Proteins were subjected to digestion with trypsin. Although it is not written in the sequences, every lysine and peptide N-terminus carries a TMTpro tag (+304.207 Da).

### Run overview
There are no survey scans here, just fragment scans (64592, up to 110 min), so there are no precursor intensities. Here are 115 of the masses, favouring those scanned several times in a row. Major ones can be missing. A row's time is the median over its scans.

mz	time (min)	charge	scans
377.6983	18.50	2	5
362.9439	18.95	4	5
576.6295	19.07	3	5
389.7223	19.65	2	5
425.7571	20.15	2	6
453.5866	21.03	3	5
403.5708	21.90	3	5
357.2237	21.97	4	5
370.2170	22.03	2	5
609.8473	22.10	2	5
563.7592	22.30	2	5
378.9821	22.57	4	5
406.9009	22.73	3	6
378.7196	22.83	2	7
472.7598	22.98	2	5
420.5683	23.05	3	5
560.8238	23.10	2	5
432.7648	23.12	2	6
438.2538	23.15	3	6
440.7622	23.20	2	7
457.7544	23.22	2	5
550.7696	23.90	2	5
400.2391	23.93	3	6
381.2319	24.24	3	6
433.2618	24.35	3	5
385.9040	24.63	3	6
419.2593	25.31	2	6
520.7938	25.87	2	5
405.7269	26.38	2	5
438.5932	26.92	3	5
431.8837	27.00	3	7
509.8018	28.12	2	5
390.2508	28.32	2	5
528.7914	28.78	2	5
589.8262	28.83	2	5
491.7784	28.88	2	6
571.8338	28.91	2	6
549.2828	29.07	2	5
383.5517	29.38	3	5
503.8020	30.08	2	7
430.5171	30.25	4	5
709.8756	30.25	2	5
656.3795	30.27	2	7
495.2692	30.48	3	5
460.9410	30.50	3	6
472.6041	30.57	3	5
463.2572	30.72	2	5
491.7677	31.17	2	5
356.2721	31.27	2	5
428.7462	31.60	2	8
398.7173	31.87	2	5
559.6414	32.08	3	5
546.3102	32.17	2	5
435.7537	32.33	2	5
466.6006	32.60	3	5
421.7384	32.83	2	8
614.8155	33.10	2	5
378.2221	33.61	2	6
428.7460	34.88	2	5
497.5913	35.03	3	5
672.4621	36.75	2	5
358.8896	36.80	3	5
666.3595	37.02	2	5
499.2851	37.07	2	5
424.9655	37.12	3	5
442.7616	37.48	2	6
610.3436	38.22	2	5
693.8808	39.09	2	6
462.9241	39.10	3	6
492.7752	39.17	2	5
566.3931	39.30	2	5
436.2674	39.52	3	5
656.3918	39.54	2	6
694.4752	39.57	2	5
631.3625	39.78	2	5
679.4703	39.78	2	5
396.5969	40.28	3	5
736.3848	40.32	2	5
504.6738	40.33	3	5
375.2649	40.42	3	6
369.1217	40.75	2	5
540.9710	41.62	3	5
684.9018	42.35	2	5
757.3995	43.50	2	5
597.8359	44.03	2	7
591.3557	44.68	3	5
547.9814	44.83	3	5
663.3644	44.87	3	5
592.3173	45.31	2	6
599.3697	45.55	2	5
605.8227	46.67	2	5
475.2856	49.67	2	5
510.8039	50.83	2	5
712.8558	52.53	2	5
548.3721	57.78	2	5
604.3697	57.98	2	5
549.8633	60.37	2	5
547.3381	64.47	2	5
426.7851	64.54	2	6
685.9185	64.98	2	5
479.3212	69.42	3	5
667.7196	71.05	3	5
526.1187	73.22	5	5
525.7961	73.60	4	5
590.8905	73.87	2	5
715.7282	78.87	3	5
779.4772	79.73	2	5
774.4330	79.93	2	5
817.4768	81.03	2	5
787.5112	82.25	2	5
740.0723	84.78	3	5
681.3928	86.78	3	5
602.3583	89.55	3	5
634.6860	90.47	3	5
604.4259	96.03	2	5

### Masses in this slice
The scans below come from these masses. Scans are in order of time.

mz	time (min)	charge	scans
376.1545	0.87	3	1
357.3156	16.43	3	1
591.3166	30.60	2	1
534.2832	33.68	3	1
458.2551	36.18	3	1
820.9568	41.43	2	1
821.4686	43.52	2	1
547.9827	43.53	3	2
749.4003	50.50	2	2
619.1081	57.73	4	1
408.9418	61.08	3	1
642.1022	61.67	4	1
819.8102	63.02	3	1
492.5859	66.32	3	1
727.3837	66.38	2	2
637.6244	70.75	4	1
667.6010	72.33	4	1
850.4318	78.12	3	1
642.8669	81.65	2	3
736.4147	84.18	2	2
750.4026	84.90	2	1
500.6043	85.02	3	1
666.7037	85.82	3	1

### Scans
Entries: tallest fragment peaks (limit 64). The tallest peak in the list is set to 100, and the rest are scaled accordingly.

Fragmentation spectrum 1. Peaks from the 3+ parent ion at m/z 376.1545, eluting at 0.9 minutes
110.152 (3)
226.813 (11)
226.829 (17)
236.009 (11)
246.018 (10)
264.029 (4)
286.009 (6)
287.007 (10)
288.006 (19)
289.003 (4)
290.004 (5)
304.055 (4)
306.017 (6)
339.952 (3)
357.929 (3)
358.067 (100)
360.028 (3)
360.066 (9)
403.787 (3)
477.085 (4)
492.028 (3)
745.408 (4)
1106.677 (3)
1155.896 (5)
Proposed peptide: no confident match

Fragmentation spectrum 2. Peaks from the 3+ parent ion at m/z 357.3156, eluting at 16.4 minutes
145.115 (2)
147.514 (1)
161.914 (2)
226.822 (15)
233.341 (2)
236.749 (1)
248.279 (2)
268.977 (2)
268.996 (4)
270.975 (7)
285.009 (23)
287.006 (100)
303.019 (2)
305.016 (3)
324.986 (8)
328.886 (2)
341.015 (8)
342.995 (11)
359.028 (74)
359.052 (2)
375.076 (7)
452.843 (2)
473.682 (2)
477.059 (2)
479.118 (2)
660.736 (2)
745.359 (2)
Proposed peptide: unknown

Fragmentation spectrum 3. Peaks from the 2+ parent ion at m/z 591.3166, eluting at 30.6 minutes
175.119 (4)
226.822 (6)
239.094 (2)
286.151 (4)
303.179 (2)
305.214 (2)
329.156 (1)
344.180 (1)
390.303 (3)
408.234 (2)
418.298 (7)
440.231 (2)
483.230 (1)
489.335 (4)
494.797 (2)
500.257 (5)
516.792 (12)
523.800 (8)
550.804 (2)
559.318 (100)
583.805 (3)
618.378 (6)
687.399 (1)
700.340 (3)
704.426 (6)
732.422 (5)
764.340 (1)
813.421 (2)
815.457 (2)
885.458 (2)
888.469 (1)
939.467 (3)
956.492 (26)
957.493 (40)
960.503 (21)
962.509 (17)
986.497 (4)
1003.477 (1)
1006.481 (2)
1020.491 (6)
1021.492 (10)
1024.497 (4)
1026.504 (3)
Proposed peptide: IAENM(ox)QR
Posterior probability: 0.90
Other contenders: none
Identified fragments: 175.119: y1; 303.179: y2; 764.340: y6; 418.298: b1; 489.335: b2; 618.378: b3; 732.422: b4; 286.151: y2-NH3; 500.257: y4-CH4SO; 700.340: y6-CH4SO; 815.457: b5-CH4SO; 390.303: a1; 704.426: a4; 559.318: prec-CH4SO^2; 305.214: cleaved tag

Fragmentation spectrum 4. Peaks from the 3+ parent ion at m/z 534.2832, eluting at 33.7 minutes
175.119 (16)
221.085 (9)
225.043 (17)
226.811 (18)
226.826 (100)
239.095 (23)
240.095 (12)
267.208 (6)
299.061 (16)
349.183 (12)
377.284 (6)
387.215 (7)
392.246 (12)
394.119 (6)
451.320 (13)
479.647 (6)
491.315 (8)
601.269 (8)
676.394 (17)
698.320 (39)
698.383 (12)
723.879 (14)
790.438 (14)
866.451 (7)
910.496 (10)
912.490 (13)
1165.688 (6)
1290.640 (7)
Proposed peptide: SVGQNIPHDSSR
Posterior probability: 0.99
Other contenders: none
Identified fragments: 175.119: y1; 349.183: y3; 601.269: y5; 698.320: y6; 392.246: b1; 491.315: b2; 676.394: b4; 790.438: b5

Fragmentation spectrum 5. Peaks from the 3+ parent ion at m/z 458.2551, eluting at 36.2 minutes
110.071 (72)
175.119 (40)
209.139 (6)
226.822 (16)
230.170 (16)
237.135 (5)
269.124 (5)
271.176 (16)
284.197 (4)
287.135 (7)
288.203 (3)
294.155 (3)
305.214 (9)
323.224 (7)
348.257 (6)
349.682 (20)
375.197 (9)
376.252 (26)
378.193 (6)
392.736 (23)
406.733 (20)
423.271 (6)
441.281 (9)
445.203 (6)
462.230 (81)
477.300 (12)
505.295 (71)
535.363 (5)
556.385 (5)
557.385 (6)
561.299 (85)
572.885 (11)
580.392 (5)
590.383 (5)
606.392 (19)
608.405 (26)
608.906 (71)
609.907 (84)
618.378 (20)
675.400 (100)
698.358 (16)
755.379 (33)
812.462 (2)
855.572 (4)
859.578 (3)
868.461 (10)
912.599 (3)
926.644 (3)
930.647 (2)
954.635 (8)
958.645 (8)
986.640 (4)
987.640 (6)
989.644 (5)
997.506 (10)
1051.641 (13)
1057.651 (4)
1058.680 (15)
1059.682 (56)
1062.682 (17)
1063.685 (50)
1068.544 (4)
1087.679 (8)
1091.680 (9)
Proposed peptide: AEIGHVSAER
Posterior probability: 0.99
Other contenders: none
Identified fragments: 175.119: y1; 375.197: y3; 462.230: y4; 561.299: y5; 698.358: y6; 349.682: y6^2; 755.379: y7; 378.193: y7^2; 868.461: y8; 997.506: y9; 376.252: b1; 505.295: b2; 618.378: b3; 675.400: b4; 812.462: b5; 406.733: b5^2; 287.135: y2-NH3; 445.203: y4-NH3; 348.257: a1; 477.300: a2; 590.383: a3; 209.139: internal HV-CO; 237.135: internal HV; 294.155: internal GHV; 110.071: imm(H); 305.214: cleaved tag

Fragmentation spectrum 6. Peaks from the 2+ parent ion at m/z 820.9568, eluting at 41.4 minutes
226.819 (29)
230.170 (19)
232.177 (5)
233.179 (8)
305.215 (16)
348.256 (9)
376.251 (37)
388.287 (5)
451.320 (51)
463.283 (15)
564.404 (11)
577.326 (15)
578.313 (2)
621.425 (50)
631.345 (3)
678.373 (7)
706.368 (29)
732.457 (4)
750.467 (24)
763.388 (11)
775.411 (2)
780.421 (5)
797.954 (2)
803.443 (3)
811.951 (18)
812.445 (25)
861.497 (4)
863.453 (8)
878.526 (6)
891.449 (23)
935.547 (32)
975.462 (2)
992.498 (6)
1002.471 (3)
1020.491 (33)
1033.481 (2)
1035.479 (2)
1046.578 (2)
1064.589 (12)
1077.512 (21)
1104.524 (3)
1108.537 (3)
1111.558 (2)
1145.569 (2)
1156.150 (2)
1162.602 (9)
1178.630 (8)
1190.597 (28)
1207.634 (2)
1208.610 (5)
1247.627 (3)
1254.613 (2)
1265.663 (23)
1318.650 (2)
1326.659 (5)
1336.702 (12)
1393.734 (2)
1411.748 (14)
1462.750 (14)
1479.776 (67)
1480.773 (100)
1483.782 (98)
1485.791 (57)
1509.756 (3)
Proposed peptide: ASNEGQEGLK
Posterior probability: 0.99
Other contenders: none
Identified fragments: 451.320: y1; 564.404: y2; 621.425: y3; 750.467: y4; 878.526: y5; 935.547: y6; 1064.589: y7; 1178.630: y8; 1265.663: y9; 376.251: b1; 463.283: b2; 577.326: b3; 706.368: b4; 763.388: b5; 891.449: b6; 1020.491: b7; 1077.512: b8; 1190.597: b9; 732.457: y4-H2O; 861.497: y5-NH3; 1046.578: y7-H2O; 1002.471: b7-H2O; 348.256: a1; 678.373: a4; 863.453: a6; 992.498: a7; 1162.602: a9; 811.951: prec-H2O^2; 812.445: prec-NH3^2; 305.215: cleaved tag

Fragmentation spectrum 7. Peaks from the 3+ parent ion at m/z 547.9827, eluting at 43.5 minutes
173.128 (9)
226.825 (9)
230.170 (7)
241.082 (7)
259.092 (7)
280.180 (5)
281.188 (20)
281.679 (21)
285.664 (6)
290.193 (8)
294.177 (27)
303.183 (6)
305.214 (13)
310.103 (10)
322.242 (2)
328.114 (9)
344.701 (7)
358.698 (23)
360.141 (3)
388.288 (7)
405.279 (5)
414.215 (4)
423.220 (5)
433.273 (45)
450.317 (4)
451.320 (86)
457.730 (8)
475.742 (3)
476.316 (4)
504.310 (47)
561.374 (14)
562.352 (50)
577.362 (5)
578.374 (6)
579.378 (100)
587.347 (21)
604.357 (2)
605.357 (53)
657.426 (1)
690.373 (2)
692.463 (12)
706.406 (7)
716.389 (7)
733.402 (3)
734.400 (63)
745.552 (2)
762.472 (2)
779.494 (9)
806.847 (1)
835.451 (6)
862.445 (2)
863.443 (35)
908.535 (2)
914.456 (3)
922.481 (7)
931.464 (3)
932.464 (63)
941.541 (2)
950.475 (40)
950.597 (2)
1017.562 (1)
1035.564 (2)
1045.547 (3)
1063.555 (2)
Proposed peptide: QATEESIQK
Posterior probability: 0.99
Other contenders: none
Identified fragments: 451.320: y1; 579.378: y2; 290.193: y2^2; 692.463: y3; 779.494: y4; 908.535: y5; 433.273: b1; 504.310: b2; 605.357: b3; 734.400: b4; 863.443: b5; 950.475: b6; 1063.555: b7; 562.352: y2-NH3; 281.679: y2-NH3^2; 762.472: y4-NH3; 587.347: b3-H2O; 716.389: b4-H2O; 932.464: b6-H2O; 1045.547: b7-H2O; 405.279: a1; 476.316: a2; 577.362: a3; 706.406: a4; 835.451: a5; 922.481: a6; 1035.564: a7; 241.082: internal EE-H2O; 259.092: internal EE; 360.141: internal TEE; 305.214: cleaved tag

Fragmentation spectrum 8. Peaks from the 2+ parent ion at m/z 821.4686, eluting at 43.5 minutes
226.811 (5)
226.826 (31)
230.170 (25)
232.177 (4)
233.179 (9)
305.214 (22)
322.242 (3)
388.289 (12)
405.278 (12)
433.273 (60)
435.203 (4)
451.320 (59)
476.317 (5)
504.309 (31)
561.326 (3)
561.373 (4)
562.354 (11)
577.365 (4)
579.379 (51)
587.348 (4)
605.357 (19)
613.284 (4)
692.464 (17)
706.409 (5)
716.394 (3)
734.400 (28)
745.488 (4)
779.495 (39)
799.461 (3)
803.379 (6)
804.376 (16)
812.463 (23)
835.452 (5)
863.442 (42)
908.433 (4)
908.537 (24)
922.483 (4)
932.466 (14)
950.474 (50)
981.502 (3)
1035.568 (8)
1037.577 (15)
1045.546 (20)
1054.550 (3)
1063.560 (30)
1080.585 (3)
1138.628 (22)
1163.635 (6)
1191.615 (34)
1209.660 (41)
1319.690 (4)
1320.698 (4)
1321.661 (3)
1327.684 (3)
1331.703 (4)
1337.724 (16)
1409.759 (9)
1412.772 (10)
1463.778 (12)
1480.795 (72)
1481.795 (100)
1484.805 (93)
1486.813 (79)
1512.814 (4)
The same neutral mass as scan 7, in a different charge state and at about the same time. Shared peaks include scan 7's b5, b6, b7, y1, y2, y3, y4 and y5.
Proposed peptide: QATEESIQK
Posterior probability: 0.99
Other contenders: none
Identified fragments: 451.320: y1; 579.379: y2; 692.464: y3; 779.495: y4; 908.537: y5; 1037.577: y6; 1138.628: y7; 1209.660: y8; 433.273: b1; 504.309: b2; 605.357: b3; 734.400: b4; 863.442: b5; 950.474: b6; 1063.560: b7; 1191.615: b8; 562.354: y2-NH3; 587.348: b3-H2O; 716.394: b4-H2O; 932.466: b6-H2O; 1045.546: b7-H2O; 405.278: a1; 476.317: a2; 577.365: a3; 706.409: a4; 835.452: a5; 922.483: a6; 1035.568: a7; 812.463: prec-H2O^2; 305.214: cleaved tag

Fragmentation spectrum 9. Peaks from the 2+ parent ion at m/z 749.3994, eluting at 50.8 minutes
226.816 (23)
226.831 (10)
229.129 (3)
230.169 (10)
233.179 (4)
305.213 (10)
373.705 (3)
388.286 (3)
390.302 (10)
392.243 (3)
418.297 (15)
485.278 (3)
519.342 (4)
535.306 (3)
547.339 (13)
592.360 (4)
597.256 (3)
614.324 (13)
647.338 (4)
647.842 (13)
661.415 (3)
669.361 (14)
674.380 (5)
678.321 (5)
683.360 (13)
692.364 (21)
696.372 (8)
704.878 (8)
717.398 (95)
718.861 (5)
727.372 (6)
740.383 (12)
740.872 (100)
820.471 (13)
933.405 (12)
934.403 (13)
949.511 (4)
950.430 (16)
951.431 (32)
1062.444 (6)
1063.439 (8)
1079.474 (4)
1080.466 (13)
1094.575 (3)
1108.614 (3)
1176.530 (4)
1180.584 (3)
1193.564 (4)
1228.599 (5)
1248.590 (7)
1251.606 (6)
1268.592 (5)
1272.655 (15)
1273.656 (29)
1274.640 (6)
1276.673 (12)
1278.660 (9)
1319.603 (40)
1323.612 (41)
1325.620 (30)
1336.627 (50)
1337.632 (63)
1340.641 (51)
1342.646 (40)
Proposed peptide: SSLIDEM(ox)VQR
Posterior probability: 0.90
Other contenders: none
Identified fragments: 678.321: y5; 392.243: b1; 592.360: b3; 820.471: b5; 949.511: b6; 485.278: y4-CH4SO; 614.324: y5-CH4SO; 717.398: prec-CH4SO^2; 740.383: prec-H2O^2; 305.213: cleaved tag

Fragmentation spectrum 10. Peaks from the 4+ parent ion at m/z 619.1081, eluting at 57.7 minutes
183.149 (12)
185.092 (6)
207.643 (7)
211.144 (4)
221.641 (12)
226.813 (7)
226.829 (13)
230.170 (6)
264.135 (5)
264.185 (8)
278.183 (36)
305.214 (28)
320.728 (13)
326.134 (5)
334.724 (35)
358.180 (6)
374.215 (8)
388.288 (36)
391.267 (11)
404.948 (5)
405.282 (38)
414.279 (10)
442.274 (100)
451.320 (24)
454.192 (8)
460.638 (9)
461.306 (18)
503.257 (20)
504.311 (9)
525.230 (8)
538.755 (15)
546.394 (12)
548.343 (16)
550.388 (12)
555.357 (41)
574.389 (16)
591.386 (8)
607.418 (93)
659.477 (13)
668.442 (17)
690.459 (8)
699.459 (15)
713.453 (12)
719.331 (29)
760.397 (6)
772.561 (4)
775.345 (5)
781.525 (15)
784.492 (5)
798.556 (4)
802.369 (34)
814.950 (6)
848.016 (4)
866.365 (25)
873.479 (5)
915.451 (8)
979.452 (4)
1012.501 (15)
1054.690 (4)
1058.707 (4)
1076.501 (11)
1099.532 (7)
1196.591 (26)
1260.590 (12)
Proposed peptide: HILLKPSPIM(ox)TDEQAR
Posterior probability: 0.99
Other contenders: none
Identified fragments: 374.215: y3; 503.257: y4; 719.331: y6; 866.365: y7; 979.452: y8; 1076.501: y9; 538.755: y9^2; 1260.590: y11; 442.274: b1; 221.641: b1^2; 555.357: b2; 278.183: b2^2; 668.442: b3; 334.724: b3^2; 781.525: b4; 391.267: b4^2; 607.418: b5^2; 405.282: b5^3; 699.459: b7^2; 802.369: y7-CH4SO; 915.451: y8-CH4SO; 1012.501: y9-CH4SO; 1099.532: y10-CH4SO; 1196.591: y11-CH4SO; 690.459: b7-H2O^2; 414.279: a1; 183.149: internal PI-CO; 185.092: internal PS; 211.144: internal PI; 358.180: internal PIM(ox); 546.394: internal LK; 659.477: internal LLK; 772.561: internal ILLK; 305.214: cleaved tag

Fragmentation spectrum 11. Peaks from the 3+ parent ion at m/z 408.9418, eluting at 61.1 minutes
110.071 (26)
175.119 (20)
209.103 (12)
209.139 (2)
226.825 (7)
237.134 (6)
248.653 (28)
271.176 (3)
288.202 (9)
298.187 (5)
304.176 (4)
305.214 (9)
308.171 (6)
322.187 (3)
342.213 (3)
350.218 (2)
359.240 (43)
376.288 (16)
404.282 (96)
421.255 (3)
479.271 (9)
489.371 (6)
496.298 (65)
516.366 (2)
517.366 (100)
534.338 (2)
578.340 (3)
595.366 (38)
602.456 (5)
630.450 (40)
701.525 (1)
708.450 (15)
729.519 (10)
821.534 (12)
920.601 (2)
Proposed peptide: VIIVHALR
Posterior probability: 0.99
Other contenders: none
Identified fragments: 175.119: y1; 288.202: y2; 359.240: y3; 496.298: y4; 248.653: y4^2; 595.366: y5; 298.187: y5^2; 708.450: y6; 821.534: y7; 404.282: b1; 517.366: b2; 630.450: b3; 729.519: b4; 271.176: y2-NH3; 342.213: y3-NH3; 479.271: y4-NH3; 578.340: y5-NH3; 376.288: a1; 489.371: a2; 602.456: a3; 701.525: a4; 209.103: internal HA; 209.139: internal VH-CO; 237.134: internal VH; 308.171: internal VHA; 322.187: internal HAL; 350.218: internal IVH; 421.255: internal IVHA; 110.071: imm(H); 305.214: cleaved tag

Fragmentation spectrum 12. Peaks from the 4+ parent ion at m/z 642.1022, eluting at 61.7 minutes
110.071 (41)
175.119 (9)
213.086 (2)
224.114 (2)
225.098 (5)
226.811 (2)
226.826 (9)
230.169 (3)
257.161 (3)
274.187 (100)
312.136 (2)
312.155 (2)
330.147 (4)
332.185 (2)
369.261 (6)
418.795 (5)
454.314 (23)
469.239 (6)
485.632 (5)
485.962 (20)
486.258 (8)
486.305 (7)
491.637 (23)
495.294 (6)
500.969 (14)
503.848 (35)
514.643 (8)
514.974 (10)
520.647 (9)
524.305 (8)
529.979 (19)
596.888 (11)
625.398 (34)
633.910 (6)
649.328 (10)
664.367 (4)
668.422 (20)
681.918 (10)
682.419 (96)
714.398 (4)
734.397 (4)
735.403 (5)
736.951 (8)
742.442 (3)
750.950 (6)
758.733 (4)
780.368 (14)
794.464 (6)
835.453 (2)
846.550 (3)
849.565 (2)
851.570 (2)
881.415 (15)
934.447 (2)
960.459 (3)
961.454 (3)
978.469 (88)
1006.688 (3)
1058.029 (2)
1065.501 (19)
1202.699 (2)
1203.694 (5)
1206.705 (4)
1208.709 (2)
Proposed peptide: KVAVWGNHSPTMYPDVR
Posterior probability: 0.99
Other contenders: none
Identified fragments: 175.119: y1; 274.187: y2; 649.328: y5; 780.368: y6; 881.415: y7; 978.469: y8; 1065.501: y9; 369.261: b1^2; 418.795: b2^2; 454.314: b3^2; 1006.688: b4; 503.848: b4^2; 596.888: b5^2; 625.398: b6^2; 682.419: b7^2; 750.950: b8^2; 500.969: b8^3; 794.464: b9^2; 529.979: b9^3; 257.161: y2-NH3; 469.239: y4-NH3; 960.459: y8-H2O; 742.442: b8-NH3^2; 213.086: internal PD; 225.098: internal HS; 312.136: internal PTM-H2O; 312.155: internal PDV; 330.147: internal PTM; 110.071: imm(H); 961.454: y8-H2O iso1

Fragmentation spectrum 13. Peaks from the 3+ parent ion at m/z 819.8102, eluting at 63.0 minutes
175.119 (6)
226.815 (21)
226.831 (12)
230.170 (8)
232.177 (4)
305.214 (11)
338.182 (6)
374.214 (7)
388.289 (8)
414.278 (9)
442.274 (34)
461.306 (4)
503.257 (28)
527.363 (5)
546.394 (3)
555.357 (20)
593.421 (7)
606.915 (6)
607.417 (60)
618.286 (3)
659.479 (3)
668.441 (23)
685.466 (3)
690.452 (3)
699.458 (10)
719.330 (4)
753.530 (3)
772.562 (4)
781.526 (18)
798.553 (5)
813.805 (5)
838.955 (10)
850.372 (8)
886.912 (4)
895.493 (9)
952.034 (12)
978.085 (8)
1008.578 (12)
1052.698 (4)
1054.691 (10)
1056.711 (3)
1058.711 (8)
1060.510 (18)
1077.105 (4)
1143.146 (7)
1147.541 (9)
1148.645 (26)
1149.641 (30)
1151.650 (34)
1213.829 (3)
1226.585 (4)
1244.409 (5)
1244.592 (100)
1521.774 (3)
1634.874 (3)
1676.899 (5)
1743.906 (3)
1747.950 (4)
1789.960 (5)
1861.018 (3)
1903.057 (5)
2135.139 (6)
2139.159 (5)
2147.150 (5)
Against scan 10, this peptide measures about 15.99 Da lighter. Recurring here: scan 10's b2, b3, b4, b5^2, b7^2, y3, y4 and y6. Shifted by that mass: that scan's y7 to 850.372, y9 to 1060.510, y11 to 1244.592.
Proposed peptide: HILLKPSPIMTDEQAR
Posterior probability: 0.99
Other contenders: none
Identified fragments: 175.119: y1; 374.214: y3; 503.257: y4; 618.286: y5; 719.330: y6; 850.372: y7; 1060.510: y9; 1147.541: y10; 1244.592: y11; 1676.899: y12; 838.955: y12^2; 895.493: y13^2; 1903.057: y14; 952.034: y14^2; 1008.578: y15^2; 442.274: b1; 555.357: b2; 668.441: b3; 781.526: b4; 1213.829: b5; 607.417: b5^2; 699.458: b7^2; 978.085: b12^2; 1226.585: y11-H2O; 690.452: b7-H2O^2; 414.278: a1; 527.363: a2; 753.530: a4; 813.805: prec-H2O^3; 546.394: internal LK; 659.479: internal LLK; 772.562: internal ILLK; 305.214: cleaved tag

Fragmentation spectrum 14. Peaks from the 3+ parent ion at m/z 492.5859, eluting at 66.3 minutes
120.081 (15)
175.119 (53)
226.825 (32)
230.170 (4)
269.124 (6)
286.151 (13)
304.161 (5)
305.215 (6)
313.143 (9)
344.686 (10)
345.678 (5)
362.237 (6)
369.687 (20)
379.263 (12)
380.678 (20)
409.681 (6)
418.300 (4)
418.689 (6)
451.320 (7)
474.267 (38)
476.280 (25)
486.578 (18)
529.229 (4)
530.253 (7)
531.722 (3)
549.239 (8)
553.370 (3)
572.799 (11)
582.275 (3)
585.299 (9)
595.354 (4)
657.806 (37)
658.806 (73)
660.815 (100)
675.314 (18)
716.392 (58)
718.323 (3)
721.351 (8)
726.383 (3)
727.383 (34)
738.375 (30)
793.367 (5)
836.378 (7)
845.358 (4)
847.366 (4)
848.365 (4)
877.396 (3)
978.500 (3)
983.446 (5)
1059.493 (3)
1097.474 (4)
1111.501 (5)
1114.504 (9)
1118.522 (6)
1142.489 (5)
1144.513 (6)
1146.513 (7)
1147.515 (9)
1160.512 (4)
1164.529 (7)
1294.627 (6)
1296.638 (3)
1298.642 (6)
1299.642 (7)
Proposed peptide: GNFDLEGLER plus a sodium ion in place of a proton (+21.982 Da), site not determined
Posterior probability: 0.90
Other contenders: none
Identified fragments: 175.119: y1; 304.161: y2; 474.267: y4; 369.687: y6^2; 1114.504: y9; 362.237: b1; 476.280: b2; 738.375: b4; 1059.493: b7; 286.151: y2-H2O; 836.378: y7-NH3; 418.689: y7-NH3^2; 983.446: y8-NH3; 1097.474: y9-NH3; 549.239: y9-NH3^2; 721.351: b4-NH3; 595.354: a3; 486.578: prec-H2O^3; 120.081: imm(F); 305.215: cleaved tag

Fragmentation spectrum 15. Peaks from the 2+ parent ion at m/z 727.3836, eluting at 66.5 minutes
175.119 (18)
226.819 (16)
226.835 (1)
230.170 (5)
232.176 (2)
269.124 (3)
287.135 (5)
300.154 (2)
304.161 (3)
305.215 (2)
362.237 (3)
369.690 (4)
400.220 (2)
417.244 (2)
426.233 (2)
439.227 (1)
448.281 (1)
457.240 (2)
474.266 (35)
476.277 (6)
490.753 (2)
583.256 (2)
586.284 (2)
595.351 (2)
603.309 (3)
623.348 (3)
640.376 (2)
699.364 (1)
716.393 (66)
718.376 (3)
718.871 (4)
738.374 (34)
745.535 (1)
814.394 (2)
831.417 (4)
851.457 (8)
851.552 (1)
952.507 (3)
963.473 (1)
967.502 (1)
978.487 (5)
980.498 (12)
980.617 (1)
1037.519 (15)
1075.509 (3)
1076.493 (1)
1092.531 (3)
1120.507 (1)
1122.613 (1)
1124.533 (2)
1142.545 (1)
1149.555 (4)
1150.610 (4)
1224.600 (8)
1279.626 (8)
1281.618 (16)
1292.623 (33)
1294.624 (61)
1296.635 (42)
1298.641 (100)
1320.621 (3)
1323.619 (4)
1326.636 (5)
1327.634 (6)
Relative to scan 14, the neutral mass is about 21.98 Da lighter. The peaks in common include scan 14's b1, b2, b4, y1, y2 and y4. Shifted by that mass: that scan's b7 to 1037.519, y9 to 1092.531.
Proposed peptide: GNFDLEGLER
Posterior probability: 0.99
Other contenders: none
Identified fragments: 175.119: y1; 304.161: y2; 417.244: y3; 474.266: y4; 603.309: y5; 716.393: y6; 831.417: y7; 978.487: y8; 1092.531: y9; 362.237: b1; 476.277: b2; 623.348: b3; 738.374: b4; 851.457: b5; 980.498: b6; 1037.519: b7; 1150.610: b8; 287.135: y2-NH3; 400.220: y3-NH3; 457.240: y4-NH3; 586.284: y5-NH3; 699.364: y6-NH3; 814.394: y7-NH3; 1075.509: y9-NH3; 963.473: b6-NH3; 448.281: a2; 595.351: a3; 952.507: a6; 1122.613: a8; 718.376: prec-H2O^2; 718.871: prec-NH3^2; 300.154: internal LEG; 305.215: cleaved tag

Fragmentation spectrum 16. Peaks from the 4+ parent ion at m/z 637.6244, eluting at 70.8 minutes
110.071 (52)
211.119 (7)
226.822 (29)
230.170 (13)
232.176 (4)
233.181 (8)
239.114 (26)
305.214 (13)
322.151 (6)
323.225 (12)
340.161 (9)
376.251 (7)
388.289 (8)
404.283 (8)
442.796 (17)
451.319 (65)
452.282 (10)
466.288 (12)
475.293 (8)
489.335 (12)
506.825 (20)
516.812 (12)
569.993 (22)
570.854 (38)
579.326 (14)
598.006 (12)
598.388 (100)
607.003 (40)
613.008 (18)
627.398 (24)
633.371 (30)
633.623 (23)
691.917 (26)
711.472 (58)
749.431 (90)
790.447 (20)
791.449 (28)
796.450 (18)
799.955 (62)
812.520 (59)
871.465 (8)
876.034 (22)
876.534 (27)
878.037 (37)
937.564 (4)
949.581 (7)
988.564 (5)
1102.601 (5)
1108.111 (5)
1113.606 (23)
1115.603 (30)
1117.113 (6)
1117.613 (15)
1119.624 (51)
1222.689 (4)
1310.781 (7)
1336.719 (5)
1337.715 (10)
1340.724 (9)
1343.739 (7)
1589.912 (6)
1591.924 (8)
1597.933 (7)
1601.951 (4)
Proposed peptide: FKQQLEDTHTLFK
Posterior probability: 0.99
Other contenders: none
Identified fragments: 451.319: y1; 598.388: y2; 711.472: y3; 812.520: y4; 949.581: y5; 475.293: y5^2; 452.282: b1; 442.796: b2^2; 506.825: b3^2; 570.854: b4^2; 627.398: b5^2; 691.917: b6^2; 749.431: b7^2; 799.955: b8^2; 579.326: b9^3; 613.008: b10^3; 466.288: y5-H2O^2; 516.812: y6-H2O^2; 791.449: b8-NH3^2; 633.371: prec-NH3^4; 211.119: internal TH-CO; 239.114: internal TH; 322.151: internal THT-H2O; 340.161: internal THT; 110.071: imm(H); 305.214: cleaved tag; 633.623: prec-NH3^4 iso1

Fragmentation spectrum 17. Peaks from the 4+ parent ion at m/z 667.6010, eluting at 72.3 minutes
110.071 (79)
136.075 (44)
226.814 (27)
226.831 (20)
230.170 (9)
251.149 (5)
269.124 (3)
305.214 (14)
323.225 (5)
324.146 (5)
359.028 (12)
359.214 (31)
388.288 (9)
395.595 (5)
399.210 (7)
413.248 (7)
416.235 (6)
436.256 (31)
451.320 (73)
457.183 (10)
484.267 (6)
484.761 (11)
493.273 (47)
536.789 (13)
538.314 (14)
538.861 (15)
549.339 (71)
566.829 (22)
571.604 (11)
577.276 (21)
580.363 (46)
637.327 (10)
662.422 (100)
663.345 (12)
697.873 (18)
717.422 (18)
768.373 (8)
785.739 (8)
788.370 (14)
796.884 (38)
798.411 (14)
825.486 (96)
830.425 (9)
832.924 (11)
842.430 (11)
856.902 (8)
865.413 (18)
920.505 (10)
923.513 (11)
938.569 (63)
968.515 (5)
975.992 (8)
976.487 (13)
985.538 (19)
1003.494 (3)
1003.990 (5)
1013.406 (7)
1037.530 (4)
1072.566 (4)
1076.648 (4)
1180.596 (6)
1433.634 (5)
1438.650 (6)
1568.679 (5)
Proposed peptide: MIIYLHGFDSNSPGNHEK
Posterior probability: 0.99
Other contenders: none
Identified fragments: 451.320: y1; 580.363: y2; 717.422: y3; 359.214: y3^2; 416.235: y4^2; 985.538: y6; 493.273: y6^2; 1072.566: y7; 536.789: y7^2; 637.327: y9^2; 768.373: y11^2; 796.884: y12^2; 865.413: y13^2; 577.276: y13^3; 1003.494: y15^2; 436.256: b1; 549.339: b2; 662.422: b3; 825.486: b4; 938.569: b5; 538.314: b6^2; 566.829: b7^2; 697.873: b9^2; 798.411: b11^2; 975.992: b15^2; 968.515: y6-NH3; 484.267: y6-H2O^2; 484.761: y6-NH3^2; 788.370: y12-NH3^2; 856.902: y13-NH3^2; 832.924: b12-H2O^2; 663.345: prec-NH3^4; 251.149: internal LH; 269.124: internal PGN; 457.183: internal HGFD; 110.071: imm(H); 136.075: imm(Y); 305.214: cleaved tag; 976.487: b15^2 iso1; 1003.990: y15^2 iso1

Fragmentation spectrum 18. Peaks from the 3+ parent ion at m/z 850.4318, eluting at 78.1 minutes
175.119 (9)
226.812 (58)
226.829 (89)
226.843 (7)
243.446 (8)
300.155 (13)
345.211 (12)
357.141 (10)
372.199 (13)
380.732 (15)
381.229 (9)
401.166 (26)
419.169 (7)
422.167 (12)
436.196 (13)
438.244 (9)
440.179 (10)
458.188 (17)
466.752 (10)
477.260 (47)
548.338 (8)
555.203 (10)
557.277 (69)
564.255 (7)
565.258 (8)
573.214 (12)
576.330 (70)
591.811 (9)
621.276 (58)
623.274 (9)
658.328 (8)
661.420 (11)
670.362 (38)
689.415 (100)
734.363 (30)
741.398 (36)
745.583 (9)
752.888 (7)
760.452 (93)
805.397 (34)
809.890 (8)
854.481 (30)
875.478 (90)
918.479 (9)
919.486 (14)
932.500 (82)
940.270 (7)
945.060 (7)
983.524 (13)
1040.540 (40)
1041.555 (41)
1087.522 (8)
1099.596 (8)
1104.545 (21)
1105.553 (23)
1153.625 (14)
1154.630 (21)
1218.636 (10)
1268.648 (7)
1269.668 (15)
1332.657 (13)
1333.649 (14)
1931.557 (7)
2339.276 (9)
Proposed peptide: GDVLADGPSTDLGELALGQNM(ox)R
Posterior probability: 0.99
Other contenders: none
Identified fragments: 175.119: y1; 436.196: y3; 564.255: y4; 621.276: y5; 734.363: y6; 805.397: y7; 918.479: y8; 1104.545: y10; 477.260: b2; 576.330: b3; 689.415: b4; 760.452: b5; 875.478: b6; 932.500: b7; 1332.657: b11; 372.199: y3-CH4SO; 419.169: y3-NH3; 557.277: y5-CH4SO; 670.362: y6-CH4SO; 741.398: y7-CH4SO; 854.481: y8-CH4SO; 983.524: y9-CH4SO; 1040.540: y10-CH4SO; 1087.522: y10-NH3; 1153.625: y11-CH4SO; 548.338: a3; 661.420: a4; 300.155: internal LAD; 357.141: internal DGPS; 401.166: internal PSTD; 1105.553: y10 iso1

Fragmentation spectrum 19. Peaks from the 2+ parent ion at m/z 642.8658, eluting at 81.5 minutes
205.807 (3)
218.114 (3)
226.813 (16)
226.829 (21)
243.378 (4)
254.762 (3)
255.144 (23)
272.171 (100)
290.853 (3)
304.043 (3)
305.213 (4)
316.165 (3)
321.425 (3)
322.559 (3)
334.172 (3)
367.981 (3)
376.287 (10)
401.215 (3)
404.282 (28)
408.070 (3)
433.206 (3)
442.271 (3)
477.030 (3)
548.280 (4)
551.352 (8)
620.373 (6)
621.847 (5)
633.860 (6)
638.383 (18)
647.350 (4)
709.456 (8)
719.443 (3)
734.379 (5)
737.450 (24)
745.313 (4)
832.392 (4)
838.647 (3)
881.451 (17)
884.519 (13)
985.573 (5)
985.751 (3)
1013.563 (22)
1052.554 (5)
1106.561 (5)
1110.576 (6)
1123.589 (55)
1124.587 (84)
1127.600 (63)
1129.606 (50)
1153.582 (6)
Proposed peptide: VFSVFEPR
Posterior probability: 0.99
Other contenders: none
Identified fragments: 272.171: y2; 401.215: y3; 548.280: y4; 647.350: y5; 734.379: y6; 881.451: y7; 404.282: b1; 551.352: b2; 638.383: b3; 737.450: b4; 884.519: b5; 1013.563: b6; 255.144: y2-NH3; 620.373: b3-H2O; 719.443: b4-H2O; 376.287: a1; 709.456: a4; 985.573: a6; 633.860: prec-H2O^2; 305.213: cleaved tag

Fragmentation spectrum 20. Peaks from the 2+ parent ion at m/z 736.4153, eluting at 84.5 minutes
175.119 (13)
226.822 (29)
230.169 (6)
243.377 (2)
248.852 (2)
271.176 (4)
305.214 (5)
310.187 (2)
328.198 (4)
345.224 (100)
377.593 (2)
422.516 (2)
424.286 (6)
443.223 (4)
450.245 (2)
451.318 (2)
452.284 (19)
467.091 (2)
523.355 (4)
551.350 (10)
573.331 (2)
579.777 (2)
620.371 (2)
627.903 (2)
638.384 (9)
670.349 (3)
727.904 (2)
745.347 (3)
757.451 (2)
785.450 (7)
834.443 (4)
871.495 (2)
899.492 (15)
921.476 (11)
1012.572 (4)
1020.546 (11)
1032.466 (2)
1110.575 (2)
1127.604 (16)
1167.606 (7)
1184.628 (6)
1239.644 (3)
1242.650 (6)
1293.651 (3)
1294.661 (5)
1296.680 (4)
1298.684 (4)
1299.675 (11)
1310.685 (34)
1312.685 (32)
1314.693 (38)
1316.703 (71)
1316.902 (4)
Proposed peptide: FVSFNIN(deam)GLR
Posterior probability: 0.99
Other contenders: none
Identified fragments: 175.119: y1; 345.224: y3; 573.331: y5; 834.443: y7; 921.476: y8; 1020.546: y9; 452.284: b1; 551.350: b2; 638.384: b3; 785.450: b4; 899.492: b5; 1012.572: b6; 1127.604: b7; 1184.628: b8; 271.176: y2-NH3; 328.198: y3-NH3; 443.223: y4-NH3; 670.349: y6-NH3; 620.371: b3-H2O; 1110.575: b7-NH3; 1167.606: b8-NH3; 424.286: a1; 523.355: a2; 757.451: a4; 871.495: a5; 727.904: prec-NH3^2; 305.214: cleaved tag

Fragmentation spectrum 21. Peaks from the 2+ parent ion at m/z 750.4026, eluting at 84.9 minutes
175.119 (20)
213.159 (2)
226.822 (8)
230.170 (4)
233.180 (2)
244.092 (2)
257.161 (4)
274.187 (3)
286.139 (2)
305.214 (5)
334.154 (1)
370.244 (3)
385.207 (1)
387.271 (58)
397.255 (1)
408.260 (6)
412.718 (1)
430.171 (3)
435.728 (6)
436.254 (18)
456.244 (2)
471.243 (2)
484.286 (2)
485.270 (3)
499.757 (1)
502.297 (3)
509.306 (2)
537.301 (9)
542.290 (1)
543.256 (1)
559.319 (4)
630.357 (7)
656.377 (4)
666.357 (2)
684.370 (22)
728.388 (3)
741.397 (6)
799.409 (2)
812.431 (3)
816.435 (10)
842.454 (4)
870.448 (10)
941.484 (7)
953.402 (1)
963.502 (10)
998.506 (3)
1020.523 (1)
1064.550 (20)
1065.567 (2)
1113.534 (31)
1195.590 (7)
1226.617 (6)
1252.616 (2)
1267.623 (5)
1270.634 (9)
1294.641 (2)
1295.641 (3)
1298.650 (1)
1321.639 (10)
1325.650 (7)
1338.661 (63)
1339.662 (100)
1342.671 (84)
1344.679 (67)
Proposed peptide: MTFWAGDLVR
Posterior probability: 0.99
Other contenders: none
Identified fragments: 175.119: y1; 274.187: y2; 387.271: y3; 502.297: y4; 559.319: y5; 630.357: y6; 816.435: y7; 963.502: y8; 1064.550: y9; 436.254: b1; 537.301: b2; 684.370: b3; 870.448: b4; 941.484: b5; 998.506: b6; 1113.534: b7; 1226.617: b8; 257.161: y2-NH3; 370.244: y3-NH3; 484.286: y4-H2O; 485.270: y4-NH3; 542.290: y5-NH3; 799.409: y7-NH3; 666.357: b3-H2O; 408.260: a1; 509.306: a2; 656.377: a3; 842.454: a4; 741.397: prec-H2O^2; 244.092: internal AGD; 286.139: internal GDL; 385.207: internal GDLV; 430.171: internal WAGD; 305.214: cleaved tag

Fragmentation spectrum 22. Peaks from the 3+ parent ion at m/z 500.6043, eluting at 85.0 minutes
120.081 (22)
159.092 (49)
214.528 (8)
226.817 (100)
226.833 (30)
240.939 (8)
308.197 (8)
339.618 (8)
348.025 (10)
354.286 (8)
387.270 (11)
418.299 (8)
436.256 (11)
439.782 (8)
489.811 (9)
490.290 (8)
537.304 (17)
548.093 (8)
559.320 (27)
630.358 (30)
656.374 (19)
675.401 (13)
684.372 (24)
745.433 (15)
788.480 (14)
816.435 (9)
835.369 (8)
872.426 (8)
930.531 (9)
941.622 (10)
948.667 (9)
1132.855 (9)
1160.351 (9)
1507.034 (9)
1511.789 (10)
The same neutral mass as scan 21, at another charge and at about the same time. The peaks in common include scan 21's b1, b2, b3, y3, y5, y6 and y7.
Proposed peptide: MTFWAGDLVR
Posterior probability: 0.99
Other contenders: none
Identified fragments: 387.270: y3; 559.320: y5; 630.358: y6; 816.435: y7; 436.256: b1; 537.304: b2; 684.372: b3; 656.374: a3; 120.081: imm(F); 159.092: imm(W)

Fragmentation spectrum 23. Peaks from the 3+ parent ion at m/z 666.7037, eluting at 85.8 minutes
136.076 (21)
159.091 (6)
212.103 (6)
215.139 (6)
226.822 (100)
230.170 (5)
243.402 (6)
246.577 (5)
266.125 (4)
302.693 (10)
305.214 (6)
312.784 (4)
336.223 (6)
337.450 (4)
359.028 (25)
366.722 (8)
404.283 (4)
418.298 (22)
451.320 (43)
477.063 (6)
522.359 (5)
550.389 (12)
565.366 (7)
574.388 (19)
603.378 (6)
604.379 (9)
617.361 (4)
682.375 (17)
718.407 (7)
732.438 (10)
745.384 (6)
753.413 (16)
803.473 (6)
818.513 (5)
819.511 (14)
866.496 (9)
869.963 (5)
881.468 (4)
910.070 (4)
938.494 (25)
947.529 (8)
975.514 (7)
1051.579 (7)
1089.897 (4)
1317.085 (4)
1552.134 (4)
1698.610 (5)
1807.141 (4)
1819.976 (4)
Proposed peptide: LWQASGLGYTDLITR
Posterior probability: 0.99
Other contenders: none
Identified fragments: 617.361: y5; 718.407: y6; 881.468: y7; 938.494: y8; 1051.579: y9; 418.298: b1; 604.379: b2; 732.438: b3; 803.473: b4; 947.529: b6; 136.076: imm(Y); 159.091: imm(W); 305.214: cleaved tag

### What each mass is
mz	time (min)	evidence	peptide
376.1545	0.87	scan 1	no label
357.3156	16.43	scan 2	no label
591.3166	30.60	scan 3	IAENM(ox)QR
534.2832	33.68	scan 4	SVGQNIPHDSSR
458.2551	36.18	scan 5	AEIGHVSAER
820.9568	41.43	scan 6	ASNEGQEGLK
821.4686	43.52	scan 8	QATEESIQK
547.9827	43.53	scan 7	QATEESIQK
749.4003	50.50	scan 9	SSLIDEM(ox)VQR
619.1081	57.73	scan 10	HILLKPSPIM(ox)TDEQAR
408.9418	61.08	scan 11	VIIVHALR
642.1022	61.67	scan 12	KVAVWGNHSPTMYPDVR
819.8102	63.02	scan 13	HILLKPSPIMTDEQAR
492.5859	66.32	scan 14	GNFDLEGLER with a sodium ion in place of a proton (+21.982 Da); the site is not settled
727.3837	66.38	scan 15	GNFDLEGLER
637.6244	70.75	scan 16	FKQQLEDTHTLFK
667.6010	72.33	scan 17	MIIYLHGFDSNSPGNHEK
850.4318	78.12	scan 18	GDVLADGPSTDLGELALGQNM(ox)R
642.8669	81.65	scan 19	VFSVFEPR
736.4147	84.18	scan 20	FVSFNIN(deam)GLR
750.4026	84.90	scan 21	MTFWAGDLVR
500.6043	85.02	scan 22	MTFWAGDLVR
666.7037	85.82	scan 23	LWQASGLGYTDLITR